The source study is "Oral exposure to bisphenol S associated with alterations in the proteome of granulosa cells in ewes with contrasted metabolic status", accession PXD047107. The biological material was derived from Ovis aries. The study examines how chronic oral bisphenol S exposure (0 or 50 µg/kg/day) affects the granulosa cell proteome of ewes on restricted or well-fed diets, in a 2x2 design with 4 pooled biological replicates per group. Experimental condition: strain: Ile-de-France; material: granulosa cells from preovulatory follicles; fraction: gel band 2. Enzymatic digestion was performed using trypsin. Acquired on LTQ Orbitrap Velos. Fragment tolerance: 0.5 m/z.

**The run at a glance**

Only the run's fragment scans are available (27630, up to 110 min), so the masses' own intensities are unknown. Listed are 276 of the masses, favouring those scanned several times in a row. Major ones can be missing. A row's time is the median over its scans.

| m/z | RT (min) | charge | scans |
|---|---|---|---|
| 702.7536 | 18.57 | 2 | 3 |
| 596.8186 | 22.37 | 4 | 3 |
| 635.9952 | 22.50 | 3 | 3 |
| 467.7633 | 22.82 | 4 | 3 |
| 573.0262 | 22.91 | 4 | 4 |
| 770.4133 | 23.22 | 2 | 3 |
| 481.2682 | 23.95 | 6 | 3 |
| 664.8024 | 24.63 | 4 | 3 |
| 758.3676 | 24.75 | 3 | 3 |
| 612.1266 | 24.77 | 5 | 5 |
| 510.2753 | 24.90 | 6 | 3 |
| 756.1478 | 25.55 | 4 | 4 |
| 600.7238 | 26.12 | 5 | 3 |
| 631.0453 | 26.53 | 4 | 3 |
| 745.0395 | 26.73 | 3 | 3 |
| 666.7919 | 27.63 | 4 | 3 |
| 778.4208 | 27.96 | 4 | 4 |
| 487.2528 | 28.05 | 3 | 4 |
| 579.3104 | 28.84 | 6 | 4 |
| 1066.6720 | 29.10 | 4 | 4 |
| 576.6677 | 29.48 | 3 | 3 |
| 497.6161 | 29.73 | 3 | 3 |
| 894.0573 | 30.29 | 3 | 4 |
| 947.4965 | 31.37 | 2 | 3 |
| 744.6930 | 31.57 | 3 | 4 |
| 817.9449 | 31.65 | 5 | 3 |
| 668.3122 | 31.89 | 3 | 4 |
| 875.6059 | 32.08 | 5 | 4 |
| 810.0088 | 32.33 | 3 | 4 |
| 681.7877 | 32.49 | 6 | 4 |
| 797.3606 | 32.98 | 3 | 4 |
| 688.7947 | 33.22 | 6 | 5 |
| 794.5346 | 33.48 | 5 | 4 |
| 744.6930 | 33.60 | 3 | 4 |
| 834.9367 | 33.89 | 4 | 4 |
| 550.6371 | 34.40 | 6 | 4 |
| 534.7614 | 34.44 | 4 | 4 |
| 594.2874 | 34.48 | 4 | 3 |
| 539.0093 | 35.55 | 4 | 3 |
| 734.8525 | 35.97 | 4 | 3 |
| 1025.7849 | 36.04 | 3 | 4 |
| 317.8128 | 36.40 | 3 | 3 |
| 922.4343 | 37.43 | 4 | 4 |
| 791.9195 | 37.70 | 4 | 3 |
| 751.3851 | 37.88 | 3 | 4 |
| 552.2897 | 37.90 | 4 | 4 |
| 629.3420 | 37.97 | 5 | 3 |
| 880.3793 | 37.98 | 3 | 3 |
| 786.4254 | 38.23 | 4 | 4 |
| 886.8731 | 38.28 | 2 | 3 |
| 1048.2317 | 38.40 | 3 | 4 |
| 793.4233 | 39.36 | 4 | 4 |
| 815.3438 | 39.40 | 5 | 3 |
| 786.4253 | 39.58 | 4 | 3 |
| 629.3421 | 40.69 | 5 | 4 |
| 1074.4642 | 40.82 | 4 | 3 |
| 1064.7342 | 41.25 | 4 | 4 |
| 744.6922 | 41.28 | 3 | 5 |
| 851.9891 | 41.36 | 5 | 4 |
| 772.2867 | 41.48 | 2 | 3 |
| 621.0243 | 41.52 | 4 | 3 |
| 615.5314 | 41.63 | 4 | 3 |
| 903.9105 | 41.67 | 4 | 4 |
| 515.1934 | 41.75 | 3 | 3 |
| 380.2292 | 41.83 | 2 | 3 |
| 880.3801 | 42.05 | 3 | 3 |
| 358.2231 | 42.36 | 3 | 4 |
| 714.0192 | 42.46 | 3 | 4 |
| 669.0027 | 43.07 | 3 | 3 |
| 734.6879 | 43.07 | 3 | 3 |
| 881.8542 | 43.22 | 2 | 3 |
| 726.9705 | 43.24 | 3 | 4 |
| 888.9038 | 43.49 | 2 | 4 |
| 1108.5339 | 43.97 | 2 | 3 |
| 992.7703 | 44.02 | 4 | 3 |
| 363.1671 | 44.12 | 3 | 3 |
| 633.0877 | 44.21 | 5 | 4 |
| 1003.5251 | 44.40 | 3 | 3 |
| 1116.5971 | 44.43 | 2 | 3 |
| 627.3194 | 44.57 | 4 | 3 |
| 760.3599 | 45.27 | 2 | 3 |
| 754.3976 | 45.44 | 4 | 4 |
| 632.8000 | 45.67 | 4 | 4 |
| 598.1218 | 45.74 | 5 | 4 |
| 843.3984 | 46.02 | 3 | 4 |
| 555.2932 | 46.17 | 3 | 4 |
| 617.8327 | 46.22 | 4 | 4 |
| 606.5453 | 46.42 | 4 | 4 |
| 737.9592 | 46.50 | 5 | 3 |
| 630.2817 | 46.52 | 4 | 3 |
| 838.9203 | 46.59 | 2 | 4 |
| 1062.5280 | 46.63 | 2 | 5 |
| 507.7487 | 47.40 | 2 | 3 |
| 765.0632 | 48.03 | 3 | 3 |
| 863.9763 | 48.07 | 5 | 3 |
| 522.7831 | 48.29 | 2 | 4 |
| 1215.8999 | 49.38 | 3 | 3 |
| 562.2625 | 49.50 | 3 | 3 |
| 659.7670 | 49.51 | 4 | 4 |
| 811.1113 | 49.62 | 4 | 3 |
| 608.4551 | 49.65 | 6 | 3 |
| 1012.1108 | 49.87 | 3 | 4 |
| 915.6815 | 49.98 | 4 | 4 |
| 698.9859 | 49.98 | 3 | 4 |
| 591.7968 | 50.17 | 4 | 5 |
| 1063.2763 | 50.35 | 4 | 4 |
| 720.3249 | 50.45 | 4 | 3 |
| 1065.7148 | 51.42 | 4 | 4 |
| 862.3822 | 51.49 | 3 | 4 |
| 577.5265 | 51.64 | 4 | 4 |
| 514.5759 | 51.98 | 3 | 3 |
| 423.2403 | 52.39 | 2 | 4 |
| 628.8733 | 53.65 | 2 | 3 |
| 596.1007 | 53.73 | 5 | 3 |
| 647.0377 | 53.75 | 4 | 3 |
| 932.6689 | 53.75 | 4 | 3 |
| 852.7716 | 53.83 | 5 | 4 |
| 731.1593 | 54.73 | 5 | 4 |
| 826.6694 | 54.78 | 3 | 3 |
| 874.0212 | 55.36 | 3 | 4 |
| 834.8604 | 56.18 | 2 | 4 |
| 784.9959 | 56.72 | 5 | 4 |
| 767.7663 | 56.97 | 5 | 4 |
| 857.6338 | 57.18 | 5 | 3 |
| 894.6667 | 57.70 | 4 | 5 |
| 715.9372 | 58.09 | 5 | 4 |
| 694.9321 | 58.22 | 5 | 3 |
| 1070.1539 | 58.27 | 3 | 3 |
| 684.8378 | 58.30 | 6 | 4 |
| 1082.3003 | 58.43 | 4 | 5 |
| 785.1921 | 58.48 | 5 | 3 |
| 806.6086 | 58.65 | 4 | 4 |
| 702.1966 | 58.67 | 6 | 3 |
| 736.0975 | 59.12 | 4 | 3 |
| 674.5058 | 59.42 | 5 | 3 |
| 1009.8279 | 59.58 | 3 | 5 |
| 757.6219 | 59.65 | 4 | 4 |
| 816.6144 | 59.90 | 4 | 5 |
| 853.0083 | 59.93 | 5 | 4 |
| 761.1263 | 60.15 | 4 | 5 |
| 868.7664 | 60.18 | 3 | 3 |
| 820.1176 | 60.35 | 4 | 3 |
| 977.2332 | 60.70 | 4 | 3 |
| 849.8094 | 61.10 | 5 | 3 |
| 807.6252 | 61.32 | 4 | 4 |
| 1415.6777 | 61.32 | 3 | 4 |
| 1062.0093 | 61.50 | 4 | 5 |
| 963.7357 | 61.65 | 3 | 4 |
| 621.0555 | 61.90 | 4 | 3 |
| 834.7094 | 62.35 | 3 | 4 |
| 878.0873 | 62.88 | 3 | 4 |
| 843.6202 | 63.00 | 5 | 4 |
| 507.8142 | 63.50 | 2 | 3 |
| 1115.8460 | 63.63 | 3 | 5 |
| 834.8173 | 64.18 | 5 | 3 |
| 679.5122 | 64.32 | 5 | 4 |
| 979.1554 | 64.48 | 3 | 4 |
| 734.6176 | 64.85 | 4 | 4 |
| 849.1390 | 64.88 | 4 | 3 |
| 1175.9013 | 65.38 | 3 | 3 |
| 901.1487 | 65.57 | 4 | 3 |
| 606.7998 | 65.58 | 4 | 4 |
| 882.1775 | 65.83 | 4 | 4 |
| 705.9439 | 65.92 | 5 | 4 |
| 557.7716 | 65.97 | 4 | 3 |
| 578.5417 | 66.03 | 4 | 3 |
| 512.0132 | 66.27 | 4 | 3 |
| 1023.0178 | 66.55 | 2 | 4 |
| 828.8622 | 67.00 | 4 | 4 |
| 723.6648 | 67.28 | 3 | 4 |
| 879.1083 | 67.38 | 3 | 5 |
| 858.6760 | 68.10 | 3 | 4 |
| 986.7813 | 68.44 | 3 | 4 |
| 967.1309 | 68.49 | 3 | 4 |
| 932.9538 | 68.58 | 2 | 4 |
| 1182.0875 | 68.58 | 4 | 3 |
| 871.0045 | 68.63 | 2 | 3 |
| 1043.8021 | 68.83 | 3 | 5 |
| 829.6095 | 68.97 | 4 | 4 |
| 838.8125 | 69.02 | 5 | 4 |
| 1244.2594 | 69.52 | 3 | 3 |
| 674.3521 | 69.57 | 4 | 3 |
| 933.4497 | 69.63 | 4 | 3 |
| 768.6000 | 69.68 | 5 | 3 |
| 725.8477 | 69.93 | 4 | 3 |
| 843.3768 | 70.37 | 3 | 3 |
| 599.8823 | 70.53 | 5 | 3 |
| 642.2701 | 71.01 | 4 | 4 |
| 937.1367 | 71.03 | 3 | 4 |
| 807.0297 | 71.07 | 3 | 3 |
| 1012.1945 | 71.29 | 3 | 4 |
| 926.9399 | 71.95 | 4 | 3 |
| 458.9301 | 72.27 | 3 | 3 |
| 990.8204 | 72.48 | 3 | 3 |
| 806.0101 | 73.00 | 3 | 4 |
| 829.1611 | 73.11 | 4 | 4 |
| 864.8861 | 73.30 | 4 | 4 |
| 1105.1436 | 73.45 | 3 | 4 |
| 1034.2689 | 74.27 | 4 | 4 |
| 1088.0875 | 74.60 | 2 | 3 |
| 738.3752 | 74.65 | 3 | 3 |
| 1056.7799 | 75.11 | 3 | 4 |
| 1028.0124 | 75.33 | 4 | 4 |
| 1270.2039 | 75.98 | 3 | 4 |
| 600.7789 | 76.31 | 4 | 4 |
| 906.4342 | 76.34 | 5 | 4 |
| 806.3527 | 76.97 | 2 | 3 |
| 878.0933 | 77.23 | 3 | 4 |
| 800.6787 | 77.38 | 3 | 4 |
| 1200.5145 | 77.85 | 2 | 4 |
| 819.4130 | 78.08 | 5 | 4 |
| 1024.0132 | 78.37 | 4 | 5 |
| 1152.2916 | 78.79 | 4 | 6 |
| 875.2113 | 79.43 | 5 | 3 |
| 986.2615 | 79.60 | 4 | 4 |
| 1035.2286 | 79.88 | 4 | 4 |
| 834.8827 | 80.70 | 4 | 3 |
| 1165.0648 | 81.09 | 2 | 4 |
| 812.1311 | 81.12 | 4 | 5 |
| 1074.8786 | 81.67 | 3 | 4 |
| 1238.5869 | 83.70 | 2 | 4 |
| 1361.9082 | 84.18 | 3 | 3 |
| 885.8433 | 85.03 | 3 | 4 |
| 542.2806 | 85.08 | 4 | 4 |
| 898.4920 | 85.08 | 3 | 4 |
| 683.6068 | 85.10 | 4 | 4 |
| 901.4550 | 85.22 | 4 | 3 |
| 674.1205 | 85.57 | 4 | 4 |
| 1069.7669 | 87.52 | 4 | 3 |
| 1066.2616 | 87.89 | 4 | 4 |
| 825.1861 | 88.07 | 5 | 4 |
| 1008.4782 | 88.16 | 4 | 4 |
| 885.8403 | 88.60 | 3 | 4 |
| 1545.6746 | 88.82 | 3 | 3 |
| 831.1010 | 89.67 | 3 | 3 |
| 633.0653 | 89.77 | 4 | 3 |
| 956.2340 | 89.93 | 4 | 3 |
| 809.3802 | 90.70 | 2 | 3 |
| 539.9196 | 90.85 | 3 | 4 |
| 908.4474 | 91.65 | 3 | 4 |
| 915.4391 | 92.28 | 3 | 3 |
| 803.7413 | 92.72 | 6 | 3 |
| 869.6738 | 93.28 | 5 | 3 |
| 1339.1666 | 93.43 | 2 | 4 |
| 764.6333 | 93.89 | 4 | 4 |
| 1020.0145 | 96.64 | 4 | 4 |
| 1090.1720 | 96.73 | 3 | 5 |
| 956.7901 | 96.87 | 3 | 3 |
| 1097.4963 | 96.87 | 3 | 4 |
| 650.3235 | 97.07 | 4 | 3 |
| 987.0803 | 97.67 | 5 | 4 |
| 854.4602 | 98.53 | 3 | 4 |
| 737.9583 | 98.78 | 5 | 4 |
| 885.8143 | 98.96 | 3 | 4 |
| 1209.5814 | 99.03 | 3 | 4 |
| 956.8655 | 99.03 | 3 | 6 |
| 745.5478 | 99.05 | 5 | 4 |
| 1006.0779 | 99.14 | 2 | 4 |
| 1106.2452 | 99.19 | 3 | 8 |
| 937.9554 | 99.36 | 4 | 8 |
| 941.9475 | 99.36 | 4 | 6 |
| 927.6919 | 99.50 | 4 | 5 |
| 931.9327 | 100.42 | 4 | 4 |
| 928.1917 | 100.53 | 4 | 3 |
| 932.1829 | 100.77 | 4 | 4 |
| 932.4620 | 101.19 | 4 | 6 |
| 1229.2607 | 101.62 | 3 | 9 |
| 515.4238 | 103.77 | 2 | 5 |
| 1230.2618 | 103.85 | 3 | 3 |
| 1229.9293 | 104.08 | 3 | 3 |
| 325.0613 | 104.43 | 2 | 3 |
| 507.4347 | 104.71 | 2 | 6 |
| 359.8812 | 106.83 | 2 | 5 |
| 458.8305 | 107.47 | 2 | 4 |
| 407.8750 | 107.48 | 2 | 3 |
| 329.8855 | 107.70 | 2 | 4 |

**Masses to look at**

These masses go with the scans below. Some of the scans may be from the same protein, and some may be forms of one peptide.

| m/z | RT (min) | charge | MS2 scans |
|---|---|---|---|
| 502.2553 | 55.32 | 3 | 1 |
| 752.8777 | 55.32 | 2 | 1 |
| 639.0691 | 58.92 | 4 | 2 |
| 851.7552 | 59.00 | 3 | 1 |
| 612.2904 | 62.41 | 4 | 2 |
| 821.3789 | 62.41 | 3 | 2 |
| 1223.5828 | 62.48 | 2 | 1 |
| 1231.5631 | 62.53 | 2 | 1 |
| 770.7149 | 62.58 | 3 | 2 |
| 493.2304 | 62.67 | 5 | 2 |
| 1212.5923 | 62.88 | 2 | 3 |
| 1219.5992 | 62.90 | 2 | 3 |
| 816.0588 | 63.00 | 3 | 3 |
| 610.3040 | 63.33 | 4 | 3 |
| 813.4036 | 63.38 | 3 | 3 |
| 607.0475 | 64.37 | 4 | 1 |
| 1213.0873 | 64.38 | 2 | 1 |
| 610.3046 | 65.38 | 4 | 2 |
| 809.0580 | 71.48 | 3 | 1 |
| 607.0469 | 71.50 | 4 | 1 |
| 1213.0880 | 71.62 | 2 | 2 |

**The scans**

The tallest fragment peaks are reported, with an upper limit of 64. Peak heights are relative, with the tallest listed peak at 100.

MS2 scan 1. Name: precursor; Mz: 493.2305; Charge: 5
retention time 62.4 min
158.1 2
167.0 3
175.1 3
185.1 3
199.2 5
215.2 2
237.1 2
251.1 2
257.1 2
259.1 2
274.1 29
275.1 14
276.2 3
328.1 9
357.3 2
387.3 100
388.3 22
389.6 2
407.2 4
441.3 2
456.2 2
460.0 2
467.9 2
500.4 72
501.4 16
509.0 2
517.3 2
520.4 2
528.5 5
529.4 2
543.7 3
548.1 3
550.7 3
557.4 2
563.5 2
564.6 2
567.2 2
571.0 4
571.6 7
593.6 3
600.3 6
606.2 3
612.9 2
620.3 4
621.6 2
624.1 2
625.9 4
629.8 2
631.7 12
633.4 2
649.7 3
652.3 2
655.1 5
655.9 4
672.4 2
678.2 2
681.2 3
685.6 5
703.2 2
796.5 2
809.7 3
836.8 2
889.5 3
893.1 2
Possible sequences: none found

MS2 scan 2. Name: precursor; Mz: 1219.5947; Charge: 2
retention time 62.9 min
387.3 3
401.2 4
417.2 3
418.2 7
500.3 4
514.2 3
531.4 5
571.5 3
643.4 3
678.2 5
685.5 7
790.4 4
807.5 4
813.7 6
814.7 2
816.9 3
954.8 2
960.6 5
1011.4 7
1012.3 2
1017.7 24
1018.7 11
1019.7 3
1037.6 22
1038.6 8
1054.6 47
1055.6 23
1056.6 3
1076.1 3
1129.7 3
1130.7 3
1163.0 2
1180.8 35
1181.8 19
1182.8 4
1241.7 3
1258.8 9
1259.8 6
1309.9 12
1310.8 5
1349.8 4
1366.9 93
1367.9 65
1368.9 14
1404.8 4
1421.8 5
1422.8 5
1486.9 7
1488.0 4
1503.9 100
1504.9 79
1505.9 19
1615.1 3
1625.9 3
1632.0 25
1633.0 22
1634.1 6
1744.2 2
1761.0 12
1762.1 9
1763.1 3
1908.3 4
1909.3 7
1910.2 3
Possible sequences:
  NC[Carbamidomethyl]E[Methyl]LFEKHGEYGFQNALIVR, probability 90%
Assignments: 387.3 y3; 571.5 y5; 685.5 y6; 813.7 y7; 960.6 y8; 1017.7 y9; 1180.8 y10; 1309.9 y11; 1366.9 y12; 1503.9 y13; 1632.0 y14; 1761.0 y15; 954.8 y16^2; 1011.4 y17^2; 418.2 b3; 531.4 b4; 807.5 b6; 1129.7 b9; 1258.8 b10; 1421.8 b11; 1625.9 b13; 1349.8 y12-17; 1486.9 y13-17; 401.2 b3-17; 514.2 b4-17; 790.4 b6-17; 1054.6 b8-18; 1241.7 b10-17; 1404.8 b11-17; 814.7 y7 13C; 1018.7 y9 13C; 1130.7 b9 13C; 1181.8 y10 13C; 1259.8 b10 13C; 1310.8 y11 13C; 1367.9 y12 13C; 1422.8 b11 13C; 1488.0 y13-17 13C; 1504.9 y13 13C; 1633.0 y14 13C; 1762.1 y15 13C

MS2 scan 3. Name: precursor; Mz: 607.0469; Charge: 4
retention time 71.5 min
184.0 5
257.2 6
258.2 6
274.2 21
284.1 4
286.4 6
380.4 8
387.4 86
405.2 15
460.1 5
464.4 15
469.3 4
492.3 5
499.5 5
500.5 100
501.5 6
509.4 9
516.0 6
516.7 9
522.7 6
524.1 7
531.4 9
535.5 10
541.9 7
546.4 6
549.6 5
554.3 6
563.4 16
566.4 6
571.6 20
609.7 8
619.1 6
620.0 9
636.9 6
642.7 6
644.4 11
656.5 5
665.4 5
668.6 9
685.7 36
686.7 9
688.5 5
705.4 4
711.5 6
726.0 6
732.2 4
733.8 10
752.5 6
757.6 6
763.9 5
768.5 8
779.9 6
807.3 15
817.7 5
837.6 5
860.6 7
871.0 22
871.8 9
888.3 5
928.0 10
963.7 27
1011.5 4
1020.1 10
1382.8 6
Relative to scan 2, the neutral mass is about 13.02 Da lighter. Shared peaks include that scan's y3, y5 and y6. Shifted by that mass: that scan's b3 to 405.2.
Possible sequences:
  N[Deamidated]C[Carbamidomethyl]ELFEKHGEYGFQNALIVR, probability 95%
Assignments: 274.2 y2; 387.4 y3; 500.5 y4; 571.6 y5; 286.4 y5^2; 685.7 y6; 509.4 y9^2; 752.5 y13^2; 405.2 b3; 665.4 b5; 871.0 b14^2; 928.0 b15^2; 963.7 b16^2; 1020.1 b17^2; 258.2 b2-18; 668.6 y6-17 or y17-18^3; 501.5 y4 13C; 686.7 y6 13C

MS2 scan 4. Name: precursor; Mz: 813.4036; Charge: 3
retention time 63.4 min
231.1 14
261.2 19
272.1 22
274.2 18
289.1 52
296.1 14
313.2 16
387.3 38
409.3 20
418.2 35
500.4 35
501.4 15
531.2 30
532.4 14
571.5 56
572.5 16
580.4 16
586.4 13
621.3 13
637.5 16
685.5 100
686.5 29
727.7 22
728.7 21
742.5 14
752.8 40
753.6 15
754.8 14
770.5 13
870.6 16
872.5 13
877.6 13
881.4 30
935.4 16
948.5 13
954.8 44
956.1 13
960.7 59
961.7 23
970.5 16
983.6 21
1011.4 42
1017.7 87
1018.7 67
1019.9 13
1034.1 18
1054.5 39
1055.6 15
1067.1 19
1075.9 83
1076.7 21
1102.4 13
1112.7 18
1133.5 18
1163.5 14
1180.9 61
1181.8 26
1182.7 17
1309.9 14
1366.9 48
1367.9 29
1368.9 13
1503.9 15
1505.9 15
Same neutral mass as scan 2, at another charge. A modification may sit on another residue here, which would move the fragments between the two sites. Shared peaks include that scan's y6, y8, y9, y11, y12, y13, y16^2 and y17^2.
Possible sequences:
  NC[Propionamide]ELFEKHGEYGFQNALIVR, probability 75%
Assignments: 274.2 y2; 387.3 y3; 500.4 y4; 571.5 y5; 685.5 y6; 960.7 y8; 1017.7 y9; 1309.9 y11; 1366.9 y12; 1503.9 y13; 752.8 y13^2; 881.4 y15^2; 954.8 y16^2; 1011.4 y17^2; 1075.9 y18^2; 289.1 b2; 418.2 b3; 531.2 b4; 935.4 b7; 877.6 b14^2; 272.1 b2-17; 1054.5 b8-18; 261.2 a2; 501.4 y4 13C; 532.4 b4 13C; 572.5 y5 13C; 686.5 y6 13C; 961.7 y8 13C; 1018.7 y9 13C; 1055.6 b8-18 13C; 1367.9 y12 13C

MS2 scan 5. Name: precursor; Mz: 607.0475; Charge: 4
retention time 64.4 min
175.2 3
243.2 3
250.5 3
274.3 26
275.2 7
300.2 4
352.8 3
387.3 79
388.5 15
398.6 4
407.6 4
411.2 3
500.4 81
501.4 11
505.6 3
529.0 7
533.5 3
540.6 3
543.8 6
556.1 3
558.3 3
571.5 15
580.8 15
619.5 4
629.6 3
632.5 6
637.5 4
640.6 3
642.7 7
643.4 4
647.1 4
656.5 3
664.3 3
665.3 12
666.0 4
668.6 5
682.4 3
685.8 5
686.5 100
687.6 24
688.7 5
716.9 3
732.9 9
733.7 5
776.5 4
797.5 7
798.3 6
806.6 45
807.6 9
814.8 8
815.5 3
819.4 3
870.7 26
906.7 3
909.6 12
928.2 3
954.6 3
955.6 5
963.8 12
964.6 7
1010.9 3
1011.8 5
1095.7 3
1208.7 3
The same precursor as scan 3, but 7 min earlier. A modification may sit on another residue here, which would move the fragments between the two sites. Recurring here: that scan's b14^2, b16^2, y2, y3, y4 and y5.
Possible sequences:
  NC[Carbamidomethyl]ELFEKHGEYGFQN[Deamidated]ALIVR, probability 70%
  NC[Carbamidomethyl]ELFEKHGEYGFQ[Deamidated]NALIVR, probability 15%
  NC[Carbamidomethyl]ELFEKHGEYGFQNALIVR via the M+1 peak, probability 5%
Assignments for the leading candidate: 175.2 y1; 274.3 y2; 387.3 y3; 500.4 y4; 571.5 y5; 686.5 y6; 664.3 b5; 732.9 b12^2; 806.6 b13^2; 870.7 b14^2; 580.8 b14^3; 963.8 b16^2; 776.5 b6-17; 388.5 y3 13C; 501.4 y4 13C; 687.6 y6 13C

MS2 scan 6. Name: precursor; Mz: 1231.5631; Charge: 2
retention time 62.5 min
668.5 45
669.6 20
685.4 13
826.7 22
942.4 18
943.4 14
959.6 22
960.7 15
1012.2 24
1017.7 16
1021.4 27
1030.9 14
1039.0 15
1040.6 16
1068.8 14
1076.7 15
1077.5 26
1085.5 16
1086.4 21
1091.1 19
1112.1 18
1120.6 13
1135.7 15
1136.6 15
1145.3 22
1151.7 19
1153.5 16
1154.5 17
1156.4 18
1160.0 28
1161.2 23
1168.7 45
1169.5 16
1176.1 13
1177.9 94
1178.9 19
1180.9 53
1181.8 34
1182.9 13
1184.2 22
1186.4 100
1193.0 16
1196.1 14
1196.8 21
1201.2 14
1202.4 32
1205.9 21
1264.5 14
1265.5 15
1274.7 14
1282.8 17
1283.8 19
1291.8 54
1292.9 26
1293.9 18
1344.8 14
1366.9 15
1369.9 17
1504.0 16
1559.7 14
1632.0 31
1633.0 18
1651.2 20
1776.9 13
Possible sequences:
  NC[Carbamidomethyl]ELFEKHGEYGFQNALIVR with a calcium ion in place of two protons (+37.947 Da) (unlocalised), probability 40%
Assignments: 685.4 y6; 1017.7 y9; 1180.9 y10; 1366.9 y12; 1504.0 y13; 1632.0 y14; 959.6 b7; 1153.5 b9; 1282.8 b10; 668.5 y6-17; 942.4 b7-17; 1135.7 b9-18; 1264.5 b10-18; 1265.5 b10-17; 669.6 y6-17 13C; 1181.8 y10 13C; 1633.0 y14 13C

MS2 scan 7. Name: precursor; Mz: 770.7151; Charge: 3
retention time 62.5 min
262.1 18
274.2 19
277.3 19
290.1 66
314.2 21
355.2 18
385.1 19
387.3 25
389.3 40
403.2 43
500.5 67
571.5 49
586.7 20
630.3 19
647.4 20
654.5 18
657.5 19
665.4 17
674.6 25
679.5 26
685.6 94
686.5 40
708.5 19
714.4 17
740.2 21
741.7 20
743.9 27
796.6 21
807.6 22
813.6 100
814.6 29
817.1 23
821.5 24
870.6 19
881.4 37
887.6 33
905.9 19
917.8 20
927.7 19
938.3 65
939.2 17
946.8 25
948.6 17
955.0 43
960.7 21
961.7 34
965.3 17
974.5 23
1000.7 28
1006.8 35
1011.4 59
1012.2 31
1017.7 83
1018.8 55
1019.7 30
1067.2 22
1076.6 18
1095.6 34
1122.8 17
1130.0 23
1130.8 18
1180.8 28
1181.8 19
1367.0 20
Compared with scan 3, the neutral mass is about 115.04 Da lighter. Shared peaks include scan 3's y2, y3, y4, y5 and y6. Moved by the same mass, divided by the ion's charge: that scan's b3 to 290.1 (b2 here), b15^2 to 870.6 (b14^2 here), b16^2 to 905.9 (b15^2 here).
Possible sequences:
  C[Carbamidomethyl]ELFEKHGEYGFQNALIVR, probability 99%
Assignments: 274.2 y2; 387.3 y3; 500.5 y4; 571.5 y5; 685.6 y6; 813.6 y7; 960.7 y8; 1017.7 y9; 1180.8 y10; 1367.0 y12; 881.4 y15^2; 955.0 y16^2; 1011.4 y17^2; 290.1 b2; 403.2 b3; 679.5 b5; 647.4 b10^2; 870.6 b14^2; 905.9 b15^2; 796.6 y7-17; 262.1 a2; 807.6 b6 or y14-18^2; 686.5 y6 13C; 814.6 y7 13C; 1018.8 y9 13C; 1181.8 y10 13C

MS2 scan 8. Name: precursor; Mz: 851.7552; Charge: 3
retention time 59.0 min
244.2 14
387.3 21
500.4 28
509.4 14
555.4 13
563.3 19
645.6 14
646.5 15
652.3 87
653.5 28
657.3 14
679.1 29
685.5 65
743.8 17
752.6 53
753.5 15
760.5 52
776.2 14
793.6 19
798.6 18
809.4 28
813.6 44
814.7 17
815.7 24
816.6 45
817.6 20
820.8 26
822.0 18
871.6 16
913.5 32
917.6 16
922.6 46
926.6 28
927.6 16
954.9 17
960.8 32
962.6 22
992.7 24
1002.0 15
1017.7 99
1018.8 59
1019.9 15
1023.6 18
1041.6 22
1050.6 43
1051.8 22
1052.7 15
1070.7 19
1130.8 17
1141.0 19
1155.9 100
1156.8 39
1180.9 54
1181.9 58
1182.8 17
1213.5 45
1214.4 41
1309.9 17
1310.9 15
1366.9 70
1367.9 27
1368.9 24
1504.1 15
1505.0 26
Relative to scan 3, the neutral mass is about 128.09 Da heavier. The peaks in common include that scan's y4, y6, y9^2 and y13^2. Moved by the same mass: scan 3's b5 to 793.6 (b6 here).
Possible sequences:
  KN[Deamidated]C[Carbamidomethyl]ELFEKHGEYGFQNALIVR, probability 85%
Assignments: 500.4 y4; 685.5 y6; 813.6 y7; 960.8 y8; 1017.7 y9; 509.4 y9^2; 1180.9 y10; 1309.9 y11; 1366.9 y12; 1504.1 y13; 752.6 y13^2; 816.6 y14^2; 954.9 y16^2; 1155.9 y19^2; 1213.5 y20^2; 809.4 y20^3; 244.2 b2; 646.5 b5; 793.6 b6; 922.6 b7; 1050.6 b8; 1141.0 b19^2; 387.3 y3 or b3-17; 814.7 y7 13C; 1018.8 y9 13C; 1051.8 b8 13C; 1310.9 y11 13C; 1367.9 y12 13C

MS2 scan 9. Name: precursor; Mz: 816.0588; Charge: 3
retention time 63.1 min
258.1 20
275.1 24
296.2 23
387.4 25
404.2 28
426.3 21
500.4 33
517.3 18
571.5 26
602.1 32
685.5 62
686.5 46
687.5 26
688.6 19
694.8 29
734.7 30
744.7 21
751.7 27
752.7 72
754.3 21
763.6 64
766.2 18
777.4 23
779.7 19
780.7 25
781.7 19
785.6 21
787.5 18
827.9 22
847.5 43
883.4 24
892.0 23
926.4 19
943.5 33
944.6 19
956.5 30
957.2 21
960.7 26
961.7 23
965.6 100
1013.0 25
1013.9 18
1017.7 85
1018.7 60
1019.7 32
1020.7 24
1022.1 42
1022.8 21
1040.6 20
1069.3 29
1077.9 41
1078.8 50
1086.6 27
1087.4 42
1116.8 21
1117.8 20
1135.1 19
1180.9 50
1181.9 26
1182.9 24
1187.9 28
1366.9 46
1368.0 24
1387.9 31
Relative to scan 2, the neutral mass is about 7.98 Da heavier. Shared peaks include that scan's y3, y5, y6, y8, y9 and y10.
Possible sequences:
  NC[Carbamidomethyl]ELFEKHGEYGFQNALIVR with a sodium ion in place of a proton (+21.982 Da) (unlocalised), probability 90%
Assignments: 387.4 y3; 500.4 y4; 571.5 y5; 685.5 y6; 960.7 y8; 1017.7 y9; 1180.9 y10; 694.8 y12^2; 763.6 y13^2; 827.9 y14^2; 892.0 y15^2; 965.6 y16^2; 1022.1 y17^2; 1086.6 y18^2; 275.1 b2; 404.2 b3; 517.3 b4; 1087.4 b18^2; 258.1 b2-17; 1040.6 b8-18; 1018.7 y9 13C; 1181.9 y10 13C

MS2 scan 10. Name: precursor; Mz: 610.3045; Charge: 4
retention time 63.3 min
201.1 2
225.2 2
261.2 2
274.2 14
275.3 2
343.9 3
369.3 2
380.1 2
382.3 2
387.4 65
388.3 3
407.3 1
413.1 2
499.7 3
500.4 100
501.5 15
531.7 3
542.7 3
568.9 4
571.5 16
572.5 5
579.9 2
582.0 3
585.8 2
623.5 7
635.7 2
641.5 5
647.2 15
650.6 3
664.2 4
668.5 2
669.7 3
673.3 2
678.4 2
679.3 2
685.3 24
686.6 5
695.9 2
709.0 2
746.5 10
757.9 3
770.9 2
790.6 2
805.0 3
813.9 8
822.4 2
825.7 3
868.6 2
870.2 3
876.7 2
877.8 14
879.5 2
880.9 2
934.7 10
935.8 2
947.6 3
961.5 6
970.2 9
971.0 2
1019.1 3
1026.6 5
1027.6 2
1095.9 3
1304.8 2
Possible sequences:
  NC[Carbamidomethyl]ELFE[Methyl]KHGEYGFQNALIVR, probability 40%
  NC[Carbamidomethyl]ELFEK[Methyl]HGEYGFQNALIVR, probability 20%
  NC[Carbamidomethyl]ELFEKHGE[Methyl]YGFQNALIVR, probability 15%
  NC[Carbamidomethyl]E[Methyl]LFEKHGEYGFQNALIVR, probability 10%
The fragments leave the site open.
Assignments for the leading candidate: 274.2 y2; 387.4 y3; 500.4 y4; 571.5 y5; 685.3 y6; 664.2 b5; 877.8 b14^2; 934.7 b15^2; 970.2 b16^2; 1026.6 b17^2; 668.5 y6-17; 868.6 b14-18^2; 647.2 b5-17 or b16^3; 388.3 y3 13C; 501.5 y4 13C; 572.5 y5 13C

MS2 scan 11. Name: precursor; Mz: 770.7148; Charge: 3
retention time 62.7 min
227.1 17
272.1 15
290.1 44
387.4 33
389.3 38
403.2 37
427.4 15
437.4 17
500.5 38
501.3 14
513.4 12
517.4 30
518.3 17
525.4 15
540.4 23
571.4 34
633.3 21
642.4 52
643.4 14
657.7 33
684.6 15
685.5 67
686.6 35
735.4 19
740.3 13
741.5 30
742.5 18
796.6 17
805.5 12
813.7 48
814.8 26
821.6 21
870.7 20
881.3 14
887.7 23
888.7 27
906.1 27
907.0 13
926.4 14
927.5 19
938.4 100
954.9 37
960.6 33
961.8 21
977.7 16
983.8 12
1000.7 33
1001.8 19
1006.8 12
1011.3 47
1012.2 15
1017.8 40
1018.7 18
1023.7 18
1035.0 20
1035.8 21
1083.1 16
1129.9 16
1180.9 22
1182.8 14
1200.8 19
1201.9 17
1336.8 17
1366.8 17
Same precursor as scan 7 and at about the same time. Recurring here: that scan's y6, y8, y9, y10, y12, y15^2, y16^2 and y17^2.
Possible sequences:
  C[Carbamidomethyl]ELFEKHGEYGFQNALIVR, probability 99%
Assignments: 387.4 y3; 500.5 y4; 571.4 y5; 685.5 y6; 960.6 y8; 1017.8 y9; 1180.9 y10; 1366.8 y12; 881.3 y15^2; 954.9 y16^2; 1011.3 y17^2; 290.1 b2; 403.2 b3; 870.7 b14^2; 906.1 b15^2; 642.4 b16^3; 796.6 y7-17; 272.1 b2-18; 927.5 b7-17; 813.7 y7 or b13^2; 501.3 y4 13C; 686.6 y6 13C; 961.8 y8 13C; 1018.7 y9 13C

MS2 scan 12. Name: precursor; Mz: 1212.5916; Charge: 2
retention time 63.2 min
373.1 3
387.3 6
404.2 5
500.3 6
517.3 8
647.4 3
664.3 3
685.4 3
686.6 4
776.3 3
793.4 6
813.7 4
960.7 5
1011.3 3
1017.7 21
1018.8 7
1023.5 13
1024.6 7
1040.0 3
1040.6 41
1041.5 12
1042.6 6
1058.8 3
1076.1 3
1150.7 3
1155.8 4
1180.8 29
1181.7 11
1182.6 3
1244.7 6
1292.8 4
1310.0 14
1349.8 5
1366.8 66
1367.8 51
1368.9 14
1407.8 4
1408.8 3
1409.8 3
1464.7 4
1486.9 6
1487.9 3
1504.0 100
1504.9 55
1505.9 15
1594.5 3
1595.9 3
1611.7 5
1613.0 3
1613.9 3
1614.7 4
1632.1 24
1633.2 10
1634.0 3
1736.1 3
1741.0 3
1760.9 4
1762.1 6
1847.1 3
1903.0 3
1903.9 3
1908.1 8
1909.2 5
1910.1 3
Compared with scan 2, the neutral mass is about 14.01 Da lighter. Shared peaks include scan 2's y8, y9, y10, y11, y12, y13, y14 and y15. Moved by the same mass: scan 2's b3 to 404.2, b4 to 517.3, b6 to 793.4, b10 to 1244.7, b11 to 1407.8.
Possible sequences:
  NC[Carbamidomethyl]ELFEKHGEYGFQNALIVR, probability 99%
Assignments: 685.4 y6; 813.7 y7; 960.7 y8; 1017.7 y9; 1180.8 y10; 1310.0 y11; 1366.8 y12; 1504.0 y13; 1632.1 y14; 1760.9 y15; 1908.1 y16; 1155.8 y19^2; 404.2 b3; 517.3 b4; 664.3 b5; 793.4 b6; 1058.8 b8; 1244.7 b10; 1407.8 b11; 1464.7 b12; 1611.7 b13; 1292.8 y11-17; 1349.8 y12-17; 1486.9 y13-17; 647.4 b5-17; 776.3 b6-17; 1040.6 b8-18; 1018.8 y9 13C; 1181.7 y10 13C; 1367.8 y12 13C; 1408.8 b11 13C; 1487.9 y13-17 13C; 1504.9 y13 13C; 1633.2 y14 13C; 1909.2 y16 13C

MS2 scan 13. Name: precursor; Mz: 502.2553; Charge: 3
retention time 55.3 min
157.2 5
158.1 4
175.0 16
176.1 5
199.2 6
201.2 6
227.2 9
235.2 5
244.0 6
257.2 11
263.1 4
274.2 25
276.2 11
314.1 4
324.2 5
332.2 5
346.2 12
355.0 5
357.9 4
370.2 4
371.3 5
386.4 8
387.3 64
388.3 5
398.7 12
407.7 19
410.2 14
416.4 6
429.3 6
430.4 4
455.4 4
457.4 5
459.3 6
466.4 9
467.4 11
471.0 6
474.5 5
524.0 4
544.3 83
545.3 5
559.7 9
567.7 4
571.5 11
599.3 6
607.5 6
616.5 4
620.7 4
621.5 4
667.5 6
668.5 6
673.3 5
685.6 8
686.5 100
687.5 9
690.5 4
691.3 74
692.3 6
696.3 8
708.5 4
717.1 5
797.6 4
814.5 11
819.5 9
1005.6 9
Compared with scan 3, this peptide measures about 920.41 Da lighter. Shared peaks include that scan's y2, y3 and y5. Shifted by that mass, divided by the ion's charge: that scan's b17^2 to 559.7 (b10^2 here).
Possible sequences:
  HGEYGFQN[Deamidated]ALIVR, probability 98%
Assignments: 175.0 y1; 274.2 y2; 387.3 y3; 571.5 y5; 686.5 y6; 814.5 y7; 407.7 y7^2; 324.2 b3; 544.3 b5; 691.3 b6; 346.2 b6^2; 819.5 b7; 410.2 b7^2; 1005.6 b9; 559.7 b10^2; 616.5 b11^2; 157.2 y1-18; 257.2 y2-17; 673.3 b6-18; 388.3 y3 13C; 545.3 b5 13C; 687.5 y6 13C; 692.3 b6 13C

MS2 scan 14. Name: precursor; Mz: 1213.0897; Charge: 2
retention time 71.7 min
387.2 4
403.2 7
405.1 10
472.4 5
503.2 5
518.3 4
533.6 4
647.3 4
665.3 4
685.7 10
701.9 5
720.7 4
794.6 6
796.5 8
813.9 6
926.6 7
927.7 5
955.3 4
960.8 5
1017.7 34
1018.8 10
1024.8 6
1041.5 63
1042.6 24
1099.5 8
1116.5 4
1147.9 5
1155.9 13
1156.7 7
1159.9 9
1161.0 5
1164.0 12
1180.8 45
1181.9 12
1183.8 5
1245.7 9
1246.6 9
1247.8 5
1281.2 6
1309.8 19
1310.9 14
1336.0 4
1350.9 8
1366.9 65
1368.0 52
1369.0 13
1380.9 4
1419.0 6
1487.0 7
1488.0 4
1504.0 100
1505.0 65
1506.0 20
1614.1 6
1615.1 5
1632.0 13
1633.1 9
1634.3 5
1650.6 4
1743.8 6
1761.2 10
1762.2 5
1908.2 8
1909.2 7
The same neutral mass as scan 3, in a different charge state and at about the same time. Shared peaks include scan 3's b3, b5 and y6.
Possible sequences:
  N[Deamidated]C[Carbamidomethyl]ELFEKHGEYGFQNALIVR, probability 90%
Assignments: 685.7 y6; 813.9 y7; 960.8 y8; 1017.7 y9; 1180.8 y10; 1309.8 y11; 1366.9 y12; 1504.0 y13; 1632.0 y14; 1761.2 y15; 1908.2 y16; 1155.9 y19^2; 405.1 b3; 518.3 b4; 665.3 b5; 794.6 b6; 1116.5 b9; 1245.7 b10; 796.5 y7-17; 1487.0 y13-17; 1614.1 y14-18; 647.3 b5-18; 1041.5 b8-18; 1099.5 b9-17; 1018.8 y9 13C; 1181.9 y10 13C; 1310.9 y11 13C; 1368.0 y12 13C; 1488.0 y13-17 13C; 1505.0 y13 13C; 1633.1 y14 13C; 1762.2 y15 13C; 1909.2 y16 13C

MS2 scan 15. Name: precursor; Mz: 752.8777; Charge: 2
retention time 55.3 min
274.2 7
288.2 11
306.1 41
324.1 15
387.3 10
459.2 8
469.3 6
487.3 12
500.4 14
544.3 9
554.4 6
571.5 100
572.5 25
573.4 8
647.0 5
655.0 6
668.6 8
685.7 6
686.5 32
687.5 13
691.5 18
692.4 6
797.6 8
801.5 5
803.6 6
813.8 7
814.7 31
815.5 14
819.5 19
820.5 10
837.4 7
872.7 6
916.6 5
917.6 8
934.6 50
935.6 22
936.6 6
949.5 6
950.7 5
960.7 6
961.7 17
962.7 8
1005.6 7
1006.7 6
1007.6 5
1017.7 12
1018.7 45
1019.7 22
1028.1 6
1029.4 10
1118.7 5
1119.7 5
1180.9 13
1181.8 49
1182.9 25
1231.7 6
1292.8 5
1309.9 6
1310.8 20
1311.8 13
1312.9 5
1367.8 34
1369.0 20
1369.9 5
The same neutral mass as scan 13, at another charge and at about the same time. The peaks in common include scan 13's b6, b7, b9, y2, y3, y5, y6 and y7.
Possible sequences:
  HGEYGFQN[Deamidated]ALIVR, probability 98%
Assignments: 274.2 y2; 387.3 y3; 500.4 y4; 571.5 y5; 686.5 y6; 814.7 y7; 961.7 y8; 1018.7 y9; 1181.8 y10; 1310.8 y11; 1367.8 y12; 324.1 b3; 487.3 b4; 544.3 b5; 691.5 b6; 819.5 b7; 934.6 b8; 1005.6 b9; 1118.7 b10; 1231.7 b11; 554.4 y5-17; 797.6 y7-17; 1292.8 y11-18; 306.1 b3-18; 469.3 b4-18; 801.5 b7-18; 916.6 b8-18; 917.6 b8-17; 572.5 y5 13C; 687.5 y6 13C; 692.4 b6 13C; 820.5 b7 13C; 935.6 b8 13C; 962.7 y8 13C; 1019.7 y9 13C; 1182.9 y10 13C; 1311.8 y11 13C; 1369.0 y12 13C

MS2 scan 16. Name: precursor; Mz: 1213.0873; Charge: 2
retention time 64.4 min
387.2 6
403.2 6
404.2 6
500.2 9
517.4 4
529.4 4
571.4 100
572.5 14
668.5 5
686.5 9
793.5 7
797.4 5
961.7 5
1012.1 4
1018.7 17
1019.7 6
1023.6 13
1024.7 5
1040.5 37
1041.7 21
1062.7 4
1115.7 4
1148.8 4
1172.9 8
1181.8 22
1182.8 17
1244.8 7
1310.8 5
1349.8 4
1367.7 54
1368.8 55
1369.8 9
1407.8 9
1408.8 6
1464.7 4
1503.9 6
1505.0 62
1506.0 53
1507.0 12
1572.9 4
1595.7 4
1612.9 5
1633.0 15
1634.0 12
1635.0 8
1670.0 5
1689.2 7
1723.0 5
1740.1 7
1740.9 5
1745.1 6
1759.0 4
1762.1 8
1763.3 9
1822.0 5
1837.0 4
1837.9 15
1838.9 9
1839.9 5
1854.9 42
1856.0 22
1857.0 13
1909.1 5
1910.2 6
Against scan 12, the neutral mass is about 0.99 Da heavier. The peaks in common include scan 12's b4, b6, b10, b11 and b12.
Possible sequences:
  NC[Carbamidomethyl]ELFEKHGEYGFQN[Deamidated]ALIVR, probability 95%
Assignments: 571.4 y5; 686.5 y6; 961.7 y8; 1018.7 y9; 1181.8 y10; 1310.8 y11; 1367.7 y12; 1505.0 y13; 1633.0 y14; 1762.1 y15; 1909.1 y16; 517.4 b4; 793.5 b6; 1115.7 b9; 1244.8 b10; 1407.8 b11; 1464.7 b12; 1740.1 b14; 1854.9 b15; 668.5 y6-18; 1349.8 y12-18; 1745.1 y15-17; 387.2 b3-17; 1040.5 b8-18; 1723.0 b14-17; 1837.0 b15-18; 1837.9 b15-17; 500.2 b4-17 or y4; 572.5 y5 13C; 1019.7 y9 13C; 1182.8 y10 13C; 1368.8 y12 13C; 1408.8 b11 13C; 1506.0 y13 13C; 1634.0 y14 13C; 1740.9 b14 13C; 1838.9 b15-17 13C; 1856.0 b15 13C; 1910.2 y16 13C

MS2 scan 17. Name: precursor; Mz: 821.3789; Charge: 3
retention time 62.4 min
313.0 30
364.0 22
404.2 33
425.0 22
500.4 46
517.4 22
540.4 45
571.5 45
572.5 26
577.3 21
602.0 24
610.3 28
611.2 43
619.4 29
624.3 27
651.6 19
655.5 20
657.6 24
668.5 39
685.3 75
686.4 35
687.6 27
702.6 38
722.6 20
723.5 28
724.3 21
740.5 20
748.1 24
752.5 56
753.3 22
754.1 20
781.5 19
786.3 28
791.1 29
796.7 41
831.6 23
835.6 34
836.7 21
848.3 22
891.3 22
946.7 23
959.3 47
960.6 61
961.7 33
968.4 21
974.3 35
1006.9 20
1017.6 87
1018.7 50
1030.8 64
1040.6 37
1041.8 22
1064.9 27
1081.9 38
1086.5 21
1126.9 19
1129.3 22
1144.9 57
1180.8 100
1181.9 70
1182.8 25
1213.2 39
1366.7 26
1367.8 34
Against scan 12, the neutral mass is about 37.95 Da heavier. The peaks in common include scan 12's b3, b4, y6, y8, y9, y10 and y12.
Possible sequences:
  NC[Carbamidomethyl]ELFEKHGEYGFQNALIVR plus a calcium ion in place of two protons (+37.947 Da), site not determined, probability 90%
Assignments: 500.4 y4; 571.5 y5; 685.3 y6; 960.6 y8; 1017.6 y9; 1180.8 y10; 655.5 y11^2; 1366.7 y12; 752.5 y13^2; 404.2 b3; 517.4 b4; 959.3 b7; 577.3 b9^2; 723.5 b11^2; 946.7 b15^2; 1144.9 b19^2; 686.4 y6 13C; 961.7 y8 13C; 1018.7 y9 13C; 1181.9 y10 13C

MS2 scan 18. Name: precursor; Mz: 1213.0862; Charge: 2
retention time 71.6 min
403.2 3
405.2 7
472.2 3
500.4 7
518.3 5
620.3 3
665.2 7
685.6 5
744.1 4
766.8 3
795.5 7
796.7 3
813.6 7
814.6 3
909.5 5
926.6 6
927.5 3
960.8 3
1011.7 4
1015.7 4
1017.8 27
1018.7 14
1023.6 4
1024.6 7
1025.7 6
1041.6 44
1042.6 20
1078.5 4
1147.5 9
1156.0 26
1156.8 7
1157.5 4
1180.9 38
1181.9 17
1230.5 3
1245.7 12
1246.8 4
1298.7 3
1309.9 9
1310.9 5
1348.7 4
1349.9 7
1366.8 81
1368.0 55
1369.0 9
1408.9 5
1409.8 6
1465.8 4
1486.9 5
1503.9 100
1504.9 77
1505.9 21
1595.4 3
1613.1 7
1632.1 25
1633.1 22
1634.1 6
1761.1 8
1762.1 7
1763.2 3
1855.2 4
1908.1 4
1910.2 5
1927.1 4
Same neutral mass as scan 3, in a different charge state and at about the same time. The peaks in common include that scan's b3, b5 and y6.
Possible sequences:
  N[Deamidated]C[Carbamidomethyl]ELFEKHGEYGFQNALIVR, probability 90%
Assignments: 685.6 y6; 813.6 y7; 960.8 y8; 1017.8 y9; 1180.9 y10; 1309.9 y11; 1366.8 y12; 1503.9 y13; 1632.1 y14; 1761.1 y15; 1908.1 y16; 1156.0 y19^2; 405.2 b3; 518.3 b4; 665.2 b5; 1245.7 b10; 1408.9 b11; 1465.8 b12; 1349.9 y12-17; 1486.9 y13-17; 1041.6 b8-18; 814.6 y7 13C; 1018.7 y9 13C; 1181.9 y10 13C; 1246.8 b10 13C; 1310.9 y11 13C; 1368.0 y12 13C; 1504.9 y13 13C; 1633.1 y14 13C; 1762.1 y15 13C

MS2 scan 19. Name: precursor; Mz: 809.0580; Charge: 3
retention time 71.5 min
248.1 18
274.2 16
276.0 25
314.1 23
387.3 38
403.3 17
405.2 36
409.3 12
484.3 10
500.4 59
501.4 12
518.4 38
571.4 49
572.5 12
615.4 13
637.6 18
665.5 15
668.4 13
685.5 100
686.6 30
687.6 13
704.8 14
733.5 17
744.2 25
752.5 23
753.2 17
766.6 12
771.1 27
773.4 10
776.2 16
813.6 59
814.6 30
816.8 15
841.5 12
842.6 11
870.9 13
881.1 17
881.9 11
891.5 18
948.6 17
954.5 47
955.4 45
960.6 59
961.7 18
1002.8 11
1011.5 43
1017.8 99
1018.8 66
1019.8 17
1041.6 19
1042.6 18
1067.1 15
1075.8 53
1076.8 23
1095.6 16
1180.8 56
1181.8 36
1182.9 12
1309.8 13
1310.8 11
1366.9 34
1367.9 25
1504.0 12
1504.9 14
Same neutral mass as scan 18, in a different charge state and at about the same time. Recurring here: that scan's y6, y7, y8, y9, y10, y11, y12 and y13.
Possible sequences:
  N[Deamidated]C[Carbamidomethyl]ELFEKHGEYGFQNALIVR, probability 98%
Assignments: 274.2 y2; 387.3 y3; 500.4 y4; 571.4 y5; 685.5 y6; 813.6 y7; 960.6 y8; 1017.8 y9; 1180.8 y10; 1309.8 y11; 1366.9 y12; 1504.0 y13; 752.5 y13^2; 816.8 y14^2; 881.1 y15^2; 954.5 y16^2; 1011.5 y17^2; 1075.8 y18^2; 771.1 y19^3; 276.0 b2; 405.2 b3; 518.4 b4; 665.5 b5; 704.8 b11^2; 733.5 b12^2; 870.9 b14^2; 1041.6 b8-18; 248.1 a2; 501.4 y4 13C; 572.5 y5 13C; 686.6 y6 13C; 814.6 y7 13C; 961.7 y8 13C; 1018.8 y9 13C; 1181.8 y10 13C; 1310.8 y11 13C; 1367.9 y12 13C; 1504.9 y13 13C

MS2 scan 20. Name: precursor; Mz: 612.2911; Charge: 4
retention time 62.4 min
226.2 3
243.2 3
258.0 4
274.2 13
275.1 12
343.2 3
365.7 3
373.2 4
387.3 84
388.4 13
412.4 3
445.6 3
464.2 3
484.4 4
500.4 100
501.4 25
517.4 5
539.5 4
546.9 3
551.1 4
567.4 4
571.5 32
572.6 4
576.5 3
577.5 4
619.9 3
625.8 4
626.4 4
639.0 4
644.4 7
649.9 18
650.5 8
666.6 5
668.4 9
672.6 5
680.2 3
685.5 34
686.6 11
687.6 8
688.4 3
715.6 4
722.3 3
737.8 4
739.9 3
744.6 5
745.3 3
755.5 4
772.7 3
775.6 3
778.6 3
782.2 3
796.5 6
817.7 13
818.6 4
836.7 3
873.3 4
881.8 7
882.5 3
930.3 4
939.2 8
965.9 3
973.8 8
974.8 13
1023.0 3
The same neutral mass as scan 9, in a different charge state. The peaks in common include scan 9's y3, y4, y5 and y6.
Possible sequences:
  NC[Carbamidomethyl]ELFEKHGEYGFQNALIVR + a sodium ion in place of a proton (+21.982 Da) (site open), probability 90%
Assignments: 274.2 y2; 387.3 y3; 500.4 y4; 571.5 y5; 685.5 y6; 817.7 b13^2; 649.9 b16^3; 668.4 y6-17; 796.5 y7-17; 388.4 y3 13C; 501.4 y4 13C; 572.6 y5 13C; 686.6 y6 13C

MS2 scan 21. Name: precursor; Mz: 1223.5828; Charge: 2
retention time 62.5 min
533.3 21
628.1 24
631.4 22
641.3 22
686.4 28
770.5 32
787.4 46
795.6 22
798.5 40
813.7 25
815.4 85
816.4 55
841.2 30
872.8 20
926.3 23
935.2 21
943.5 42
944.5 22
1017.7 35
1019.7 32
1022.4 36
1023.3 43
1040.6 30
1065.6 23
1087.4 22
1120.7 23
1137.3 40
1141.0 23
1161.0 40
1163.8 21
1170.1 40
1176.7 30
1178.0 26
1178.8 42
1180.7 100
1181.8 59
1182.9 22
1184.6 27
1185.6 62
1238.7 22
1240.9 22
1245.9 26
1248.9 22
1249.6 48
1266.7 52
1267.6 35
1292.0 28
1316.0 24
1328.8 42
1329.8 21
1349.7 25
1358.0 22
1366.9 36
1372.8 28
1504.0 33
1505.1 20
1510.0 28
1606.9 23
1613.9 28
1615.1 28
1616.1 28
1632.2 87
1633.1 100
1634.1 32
Possible sequences:
  NC[Carbamidomethyl]ELFEKHGEYGFQNALIVR, carrying a sodium ion in place of a proton (+21.982 Da) at an undetermined site, probability 40%
Assignments: 813.7 y7; 1017.7 y9; 1180.7 y10; 1366.9 y12; 1504.0 y13; 1632.2 y14; 686.4 b5; 815.4 b6; 943.5 b7; 1266.7 b10; 795.6 y7-18; 1163.8 y10-17; 798.5 b6-17; 1120.7 b9-17; 1249.6 b10-17; 787.4 a6; 816.4 b6 13C; 944.5 b7 13C; 1181.8 y10 13C; 1267.6 b10 13C; 1505.1 y13 13C; 1633.1 y14 13C

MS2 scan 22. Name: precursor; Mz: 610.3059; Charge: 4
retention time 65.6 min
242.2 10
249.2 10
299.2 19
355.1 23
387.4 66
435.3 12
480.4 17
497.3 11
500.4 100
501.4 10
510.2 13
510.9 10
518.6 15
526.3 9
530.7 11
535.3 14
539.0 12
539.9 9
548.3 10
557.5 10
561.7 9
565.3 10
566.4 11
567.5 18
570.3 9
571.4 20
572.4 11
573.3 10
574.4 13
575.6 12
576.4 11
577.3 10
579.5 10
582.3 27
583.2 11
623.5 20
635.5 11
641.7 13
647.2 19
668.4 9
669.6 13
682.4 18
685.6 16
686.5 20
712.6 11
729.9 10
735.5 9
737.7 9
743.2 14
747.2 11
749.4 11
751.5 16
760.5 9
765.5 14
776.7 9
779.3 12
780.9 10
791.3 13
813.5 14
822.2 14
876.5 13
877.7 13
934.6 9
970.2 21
Possible sequences:
  NC[Carbamidomethyl]ELFE[Methyl]KHGEYGFQNALIVR, probability 15%
  NC[Carbamidomethyl]ELFEK[Methyl]HGEYGFQNALIVR, probability 10%
  NC[Carbamidomethyl]ELFEKHGE[Methyl]YGFQNALIVR, probability 5%
The fragments leave the site open.
Assignments for the leading candidate: 387.4 y3; 500.4 y4; 571.4 y5; 685.6 y6; 813.5 y7; 565.3 b9^2; 877.7 b14^2; 934.6 b15^2; 970.2 b16^2; 501.4 y4 13C

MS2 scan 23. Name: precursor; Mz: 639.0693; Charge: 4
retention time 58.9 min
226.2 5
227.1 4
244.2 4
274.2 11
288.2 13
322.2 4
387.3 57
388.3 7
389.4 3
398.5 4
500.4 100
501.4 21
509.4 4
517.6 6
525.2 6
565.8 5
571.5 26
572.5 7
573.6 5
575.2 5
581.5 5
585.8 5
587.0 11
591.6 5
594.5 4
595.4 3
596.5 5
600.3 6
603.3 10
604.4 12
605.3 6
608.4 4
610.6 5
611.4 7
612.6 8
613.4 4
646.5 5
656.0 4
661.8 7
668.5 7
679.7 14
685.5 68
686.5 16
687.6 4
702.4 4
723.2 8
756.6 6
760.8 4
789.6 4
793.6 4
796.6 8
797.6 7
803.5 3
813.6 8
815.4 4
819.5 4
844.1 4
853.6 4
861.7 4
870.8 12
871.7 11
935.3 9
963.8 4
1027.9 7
The same neutral mass as scan 8, in a different charge state and at about the same time. Recurring here: scan 8's b2, y4, y6 and y7.
Possible sequences:
  KN[Deamidated]C[Carbamidomethyl]ELFEKHGEYGFQNALIVR, probability 95%
Assignments: 274.2 y2; 387.3 y3; 500.4 y4; 571.5 y5; 685.5 y6; 813.6 y7; 244.2 b2; 870.8 b14^2; 935.3 b15^2; 796.6 y7-17; 226.2 b2-18; 388.3 y3 13C; 501.4 y4 13C; 572.5 y5 13C; 686.5 y6 13C

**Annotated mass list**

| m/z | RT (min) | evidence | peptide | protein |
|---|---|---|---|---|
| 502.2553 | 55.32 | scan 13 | HGEYGFQN[Deamidated]ALIVR | ALB |
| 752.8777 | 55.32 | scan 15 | HGEYGFQN[Deamidated]ALIVR | ALB |
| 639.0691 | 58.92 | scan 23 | KN[Deamidated]C[Carbamidomethyl]ELFEKHGEYGFQNALIVR | ALB |
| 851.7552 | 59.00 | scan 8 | KN[Deamidated]C[Carbamidomethyl]ELFEKHGEYGFQNALIVR | ALB |
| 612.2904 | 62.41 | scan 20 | NC[Carbamidomethyl]ELFEKHGEYGFQNALIVR with a sodium ion in place of a proton (+21.982 Da); the site is not settled | ALB |
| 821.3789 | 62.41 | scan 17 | NC[Carbamidomethyl]ELFEKHGEYGFQNALIVR plus a calcium ion in place of two protons (+37.947 Da), site not determined | ALB |
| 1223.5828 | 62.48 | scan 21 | NC[Carbamidomethyl]ELFEKHGEYGFQNALIVR with a sodium ion in place of a proton (+21.982 Da) (unlocalised) (only a guess) | ALB, if the peptide is right |
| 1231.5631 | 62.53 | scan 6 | NC[Carbamidomethyl]ELFEKHGEYGFQNALIVR, carrying a calcium ion in place of two protons (+37.947 Da) at an undetermined site (only a guess) | ALB, if the peptide is right |
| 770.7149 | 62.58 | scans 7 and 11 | C[Carbamidomethyl]ELFEKHGEYGFQNALIVR | ALB |
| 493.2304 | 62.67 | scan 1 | unlabelled | - |
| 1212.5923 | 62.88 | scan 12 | NC[Carbamidomethyl]ELFEKHGEYGFQNALIVR | ALB |
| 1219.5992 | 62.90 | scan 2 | NC[Carbamidomethyl]E[Methyl]LFEKHGEYGFQNALIVR | ALB |
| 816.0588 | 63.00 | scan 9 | NC[Carbamidomethyl]ELFEKHGEYGFQNALIVR and a sodium ion in place of a proton (+21.982 Da), position not fixed by the fragments | ALB |
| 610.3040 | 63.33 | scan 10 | NC[Carbamidomethyl]ELFE[Methyl]KHGEYGFQNALIVR (site uncertain) | ALB |
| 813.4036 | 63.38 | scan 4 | NC[Propionamide]ELFEKHGEYGFQNALIVR (uncertain) | ALB, if the peptide is right |
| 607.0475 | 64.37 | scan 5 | NC[Carbamidomethyl]ELFEKHGEYGFQN[Deamidated]ALIVR (modification uncertain) | ALB |
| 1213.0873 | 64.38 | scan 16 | NC[Carbamidomethyl]ELFEKHGEYGFQN[Deamidated]ALIVR | ALB |
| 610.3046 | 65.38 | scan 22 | NC[Carbamidomethyl]ELFE[Methyl]KHGEYGFQNALIVR (only a guess) | ALB, if the peptide is right |
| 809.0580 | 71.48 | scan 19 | N[Deamidated]C[Carbamidomethyl]ELFEKHGEYGFQNALIVR | ALB |
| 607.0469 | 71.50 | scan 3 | N[Deamidated]C[Carbamidomethyl]ELFEKHGEYGFQNALIVR | ALB |
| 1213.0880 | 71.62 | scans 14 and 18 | N[Deamidated]C[Carbamidomethyl]ELFEKHGEYGFQNALIVR | ALB |

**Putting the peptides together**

- Scans 2, 3, 5, 7, 8, 9, 10, 11, 12, 13, 14, 15, 16, 17, 18, 19, 20 and 23: 4 peptides of Albumin (ALB, P14639). These scans cover residues 413-433 of its 607 residues. Scans 4, 6, 21 and 22 may belong here too.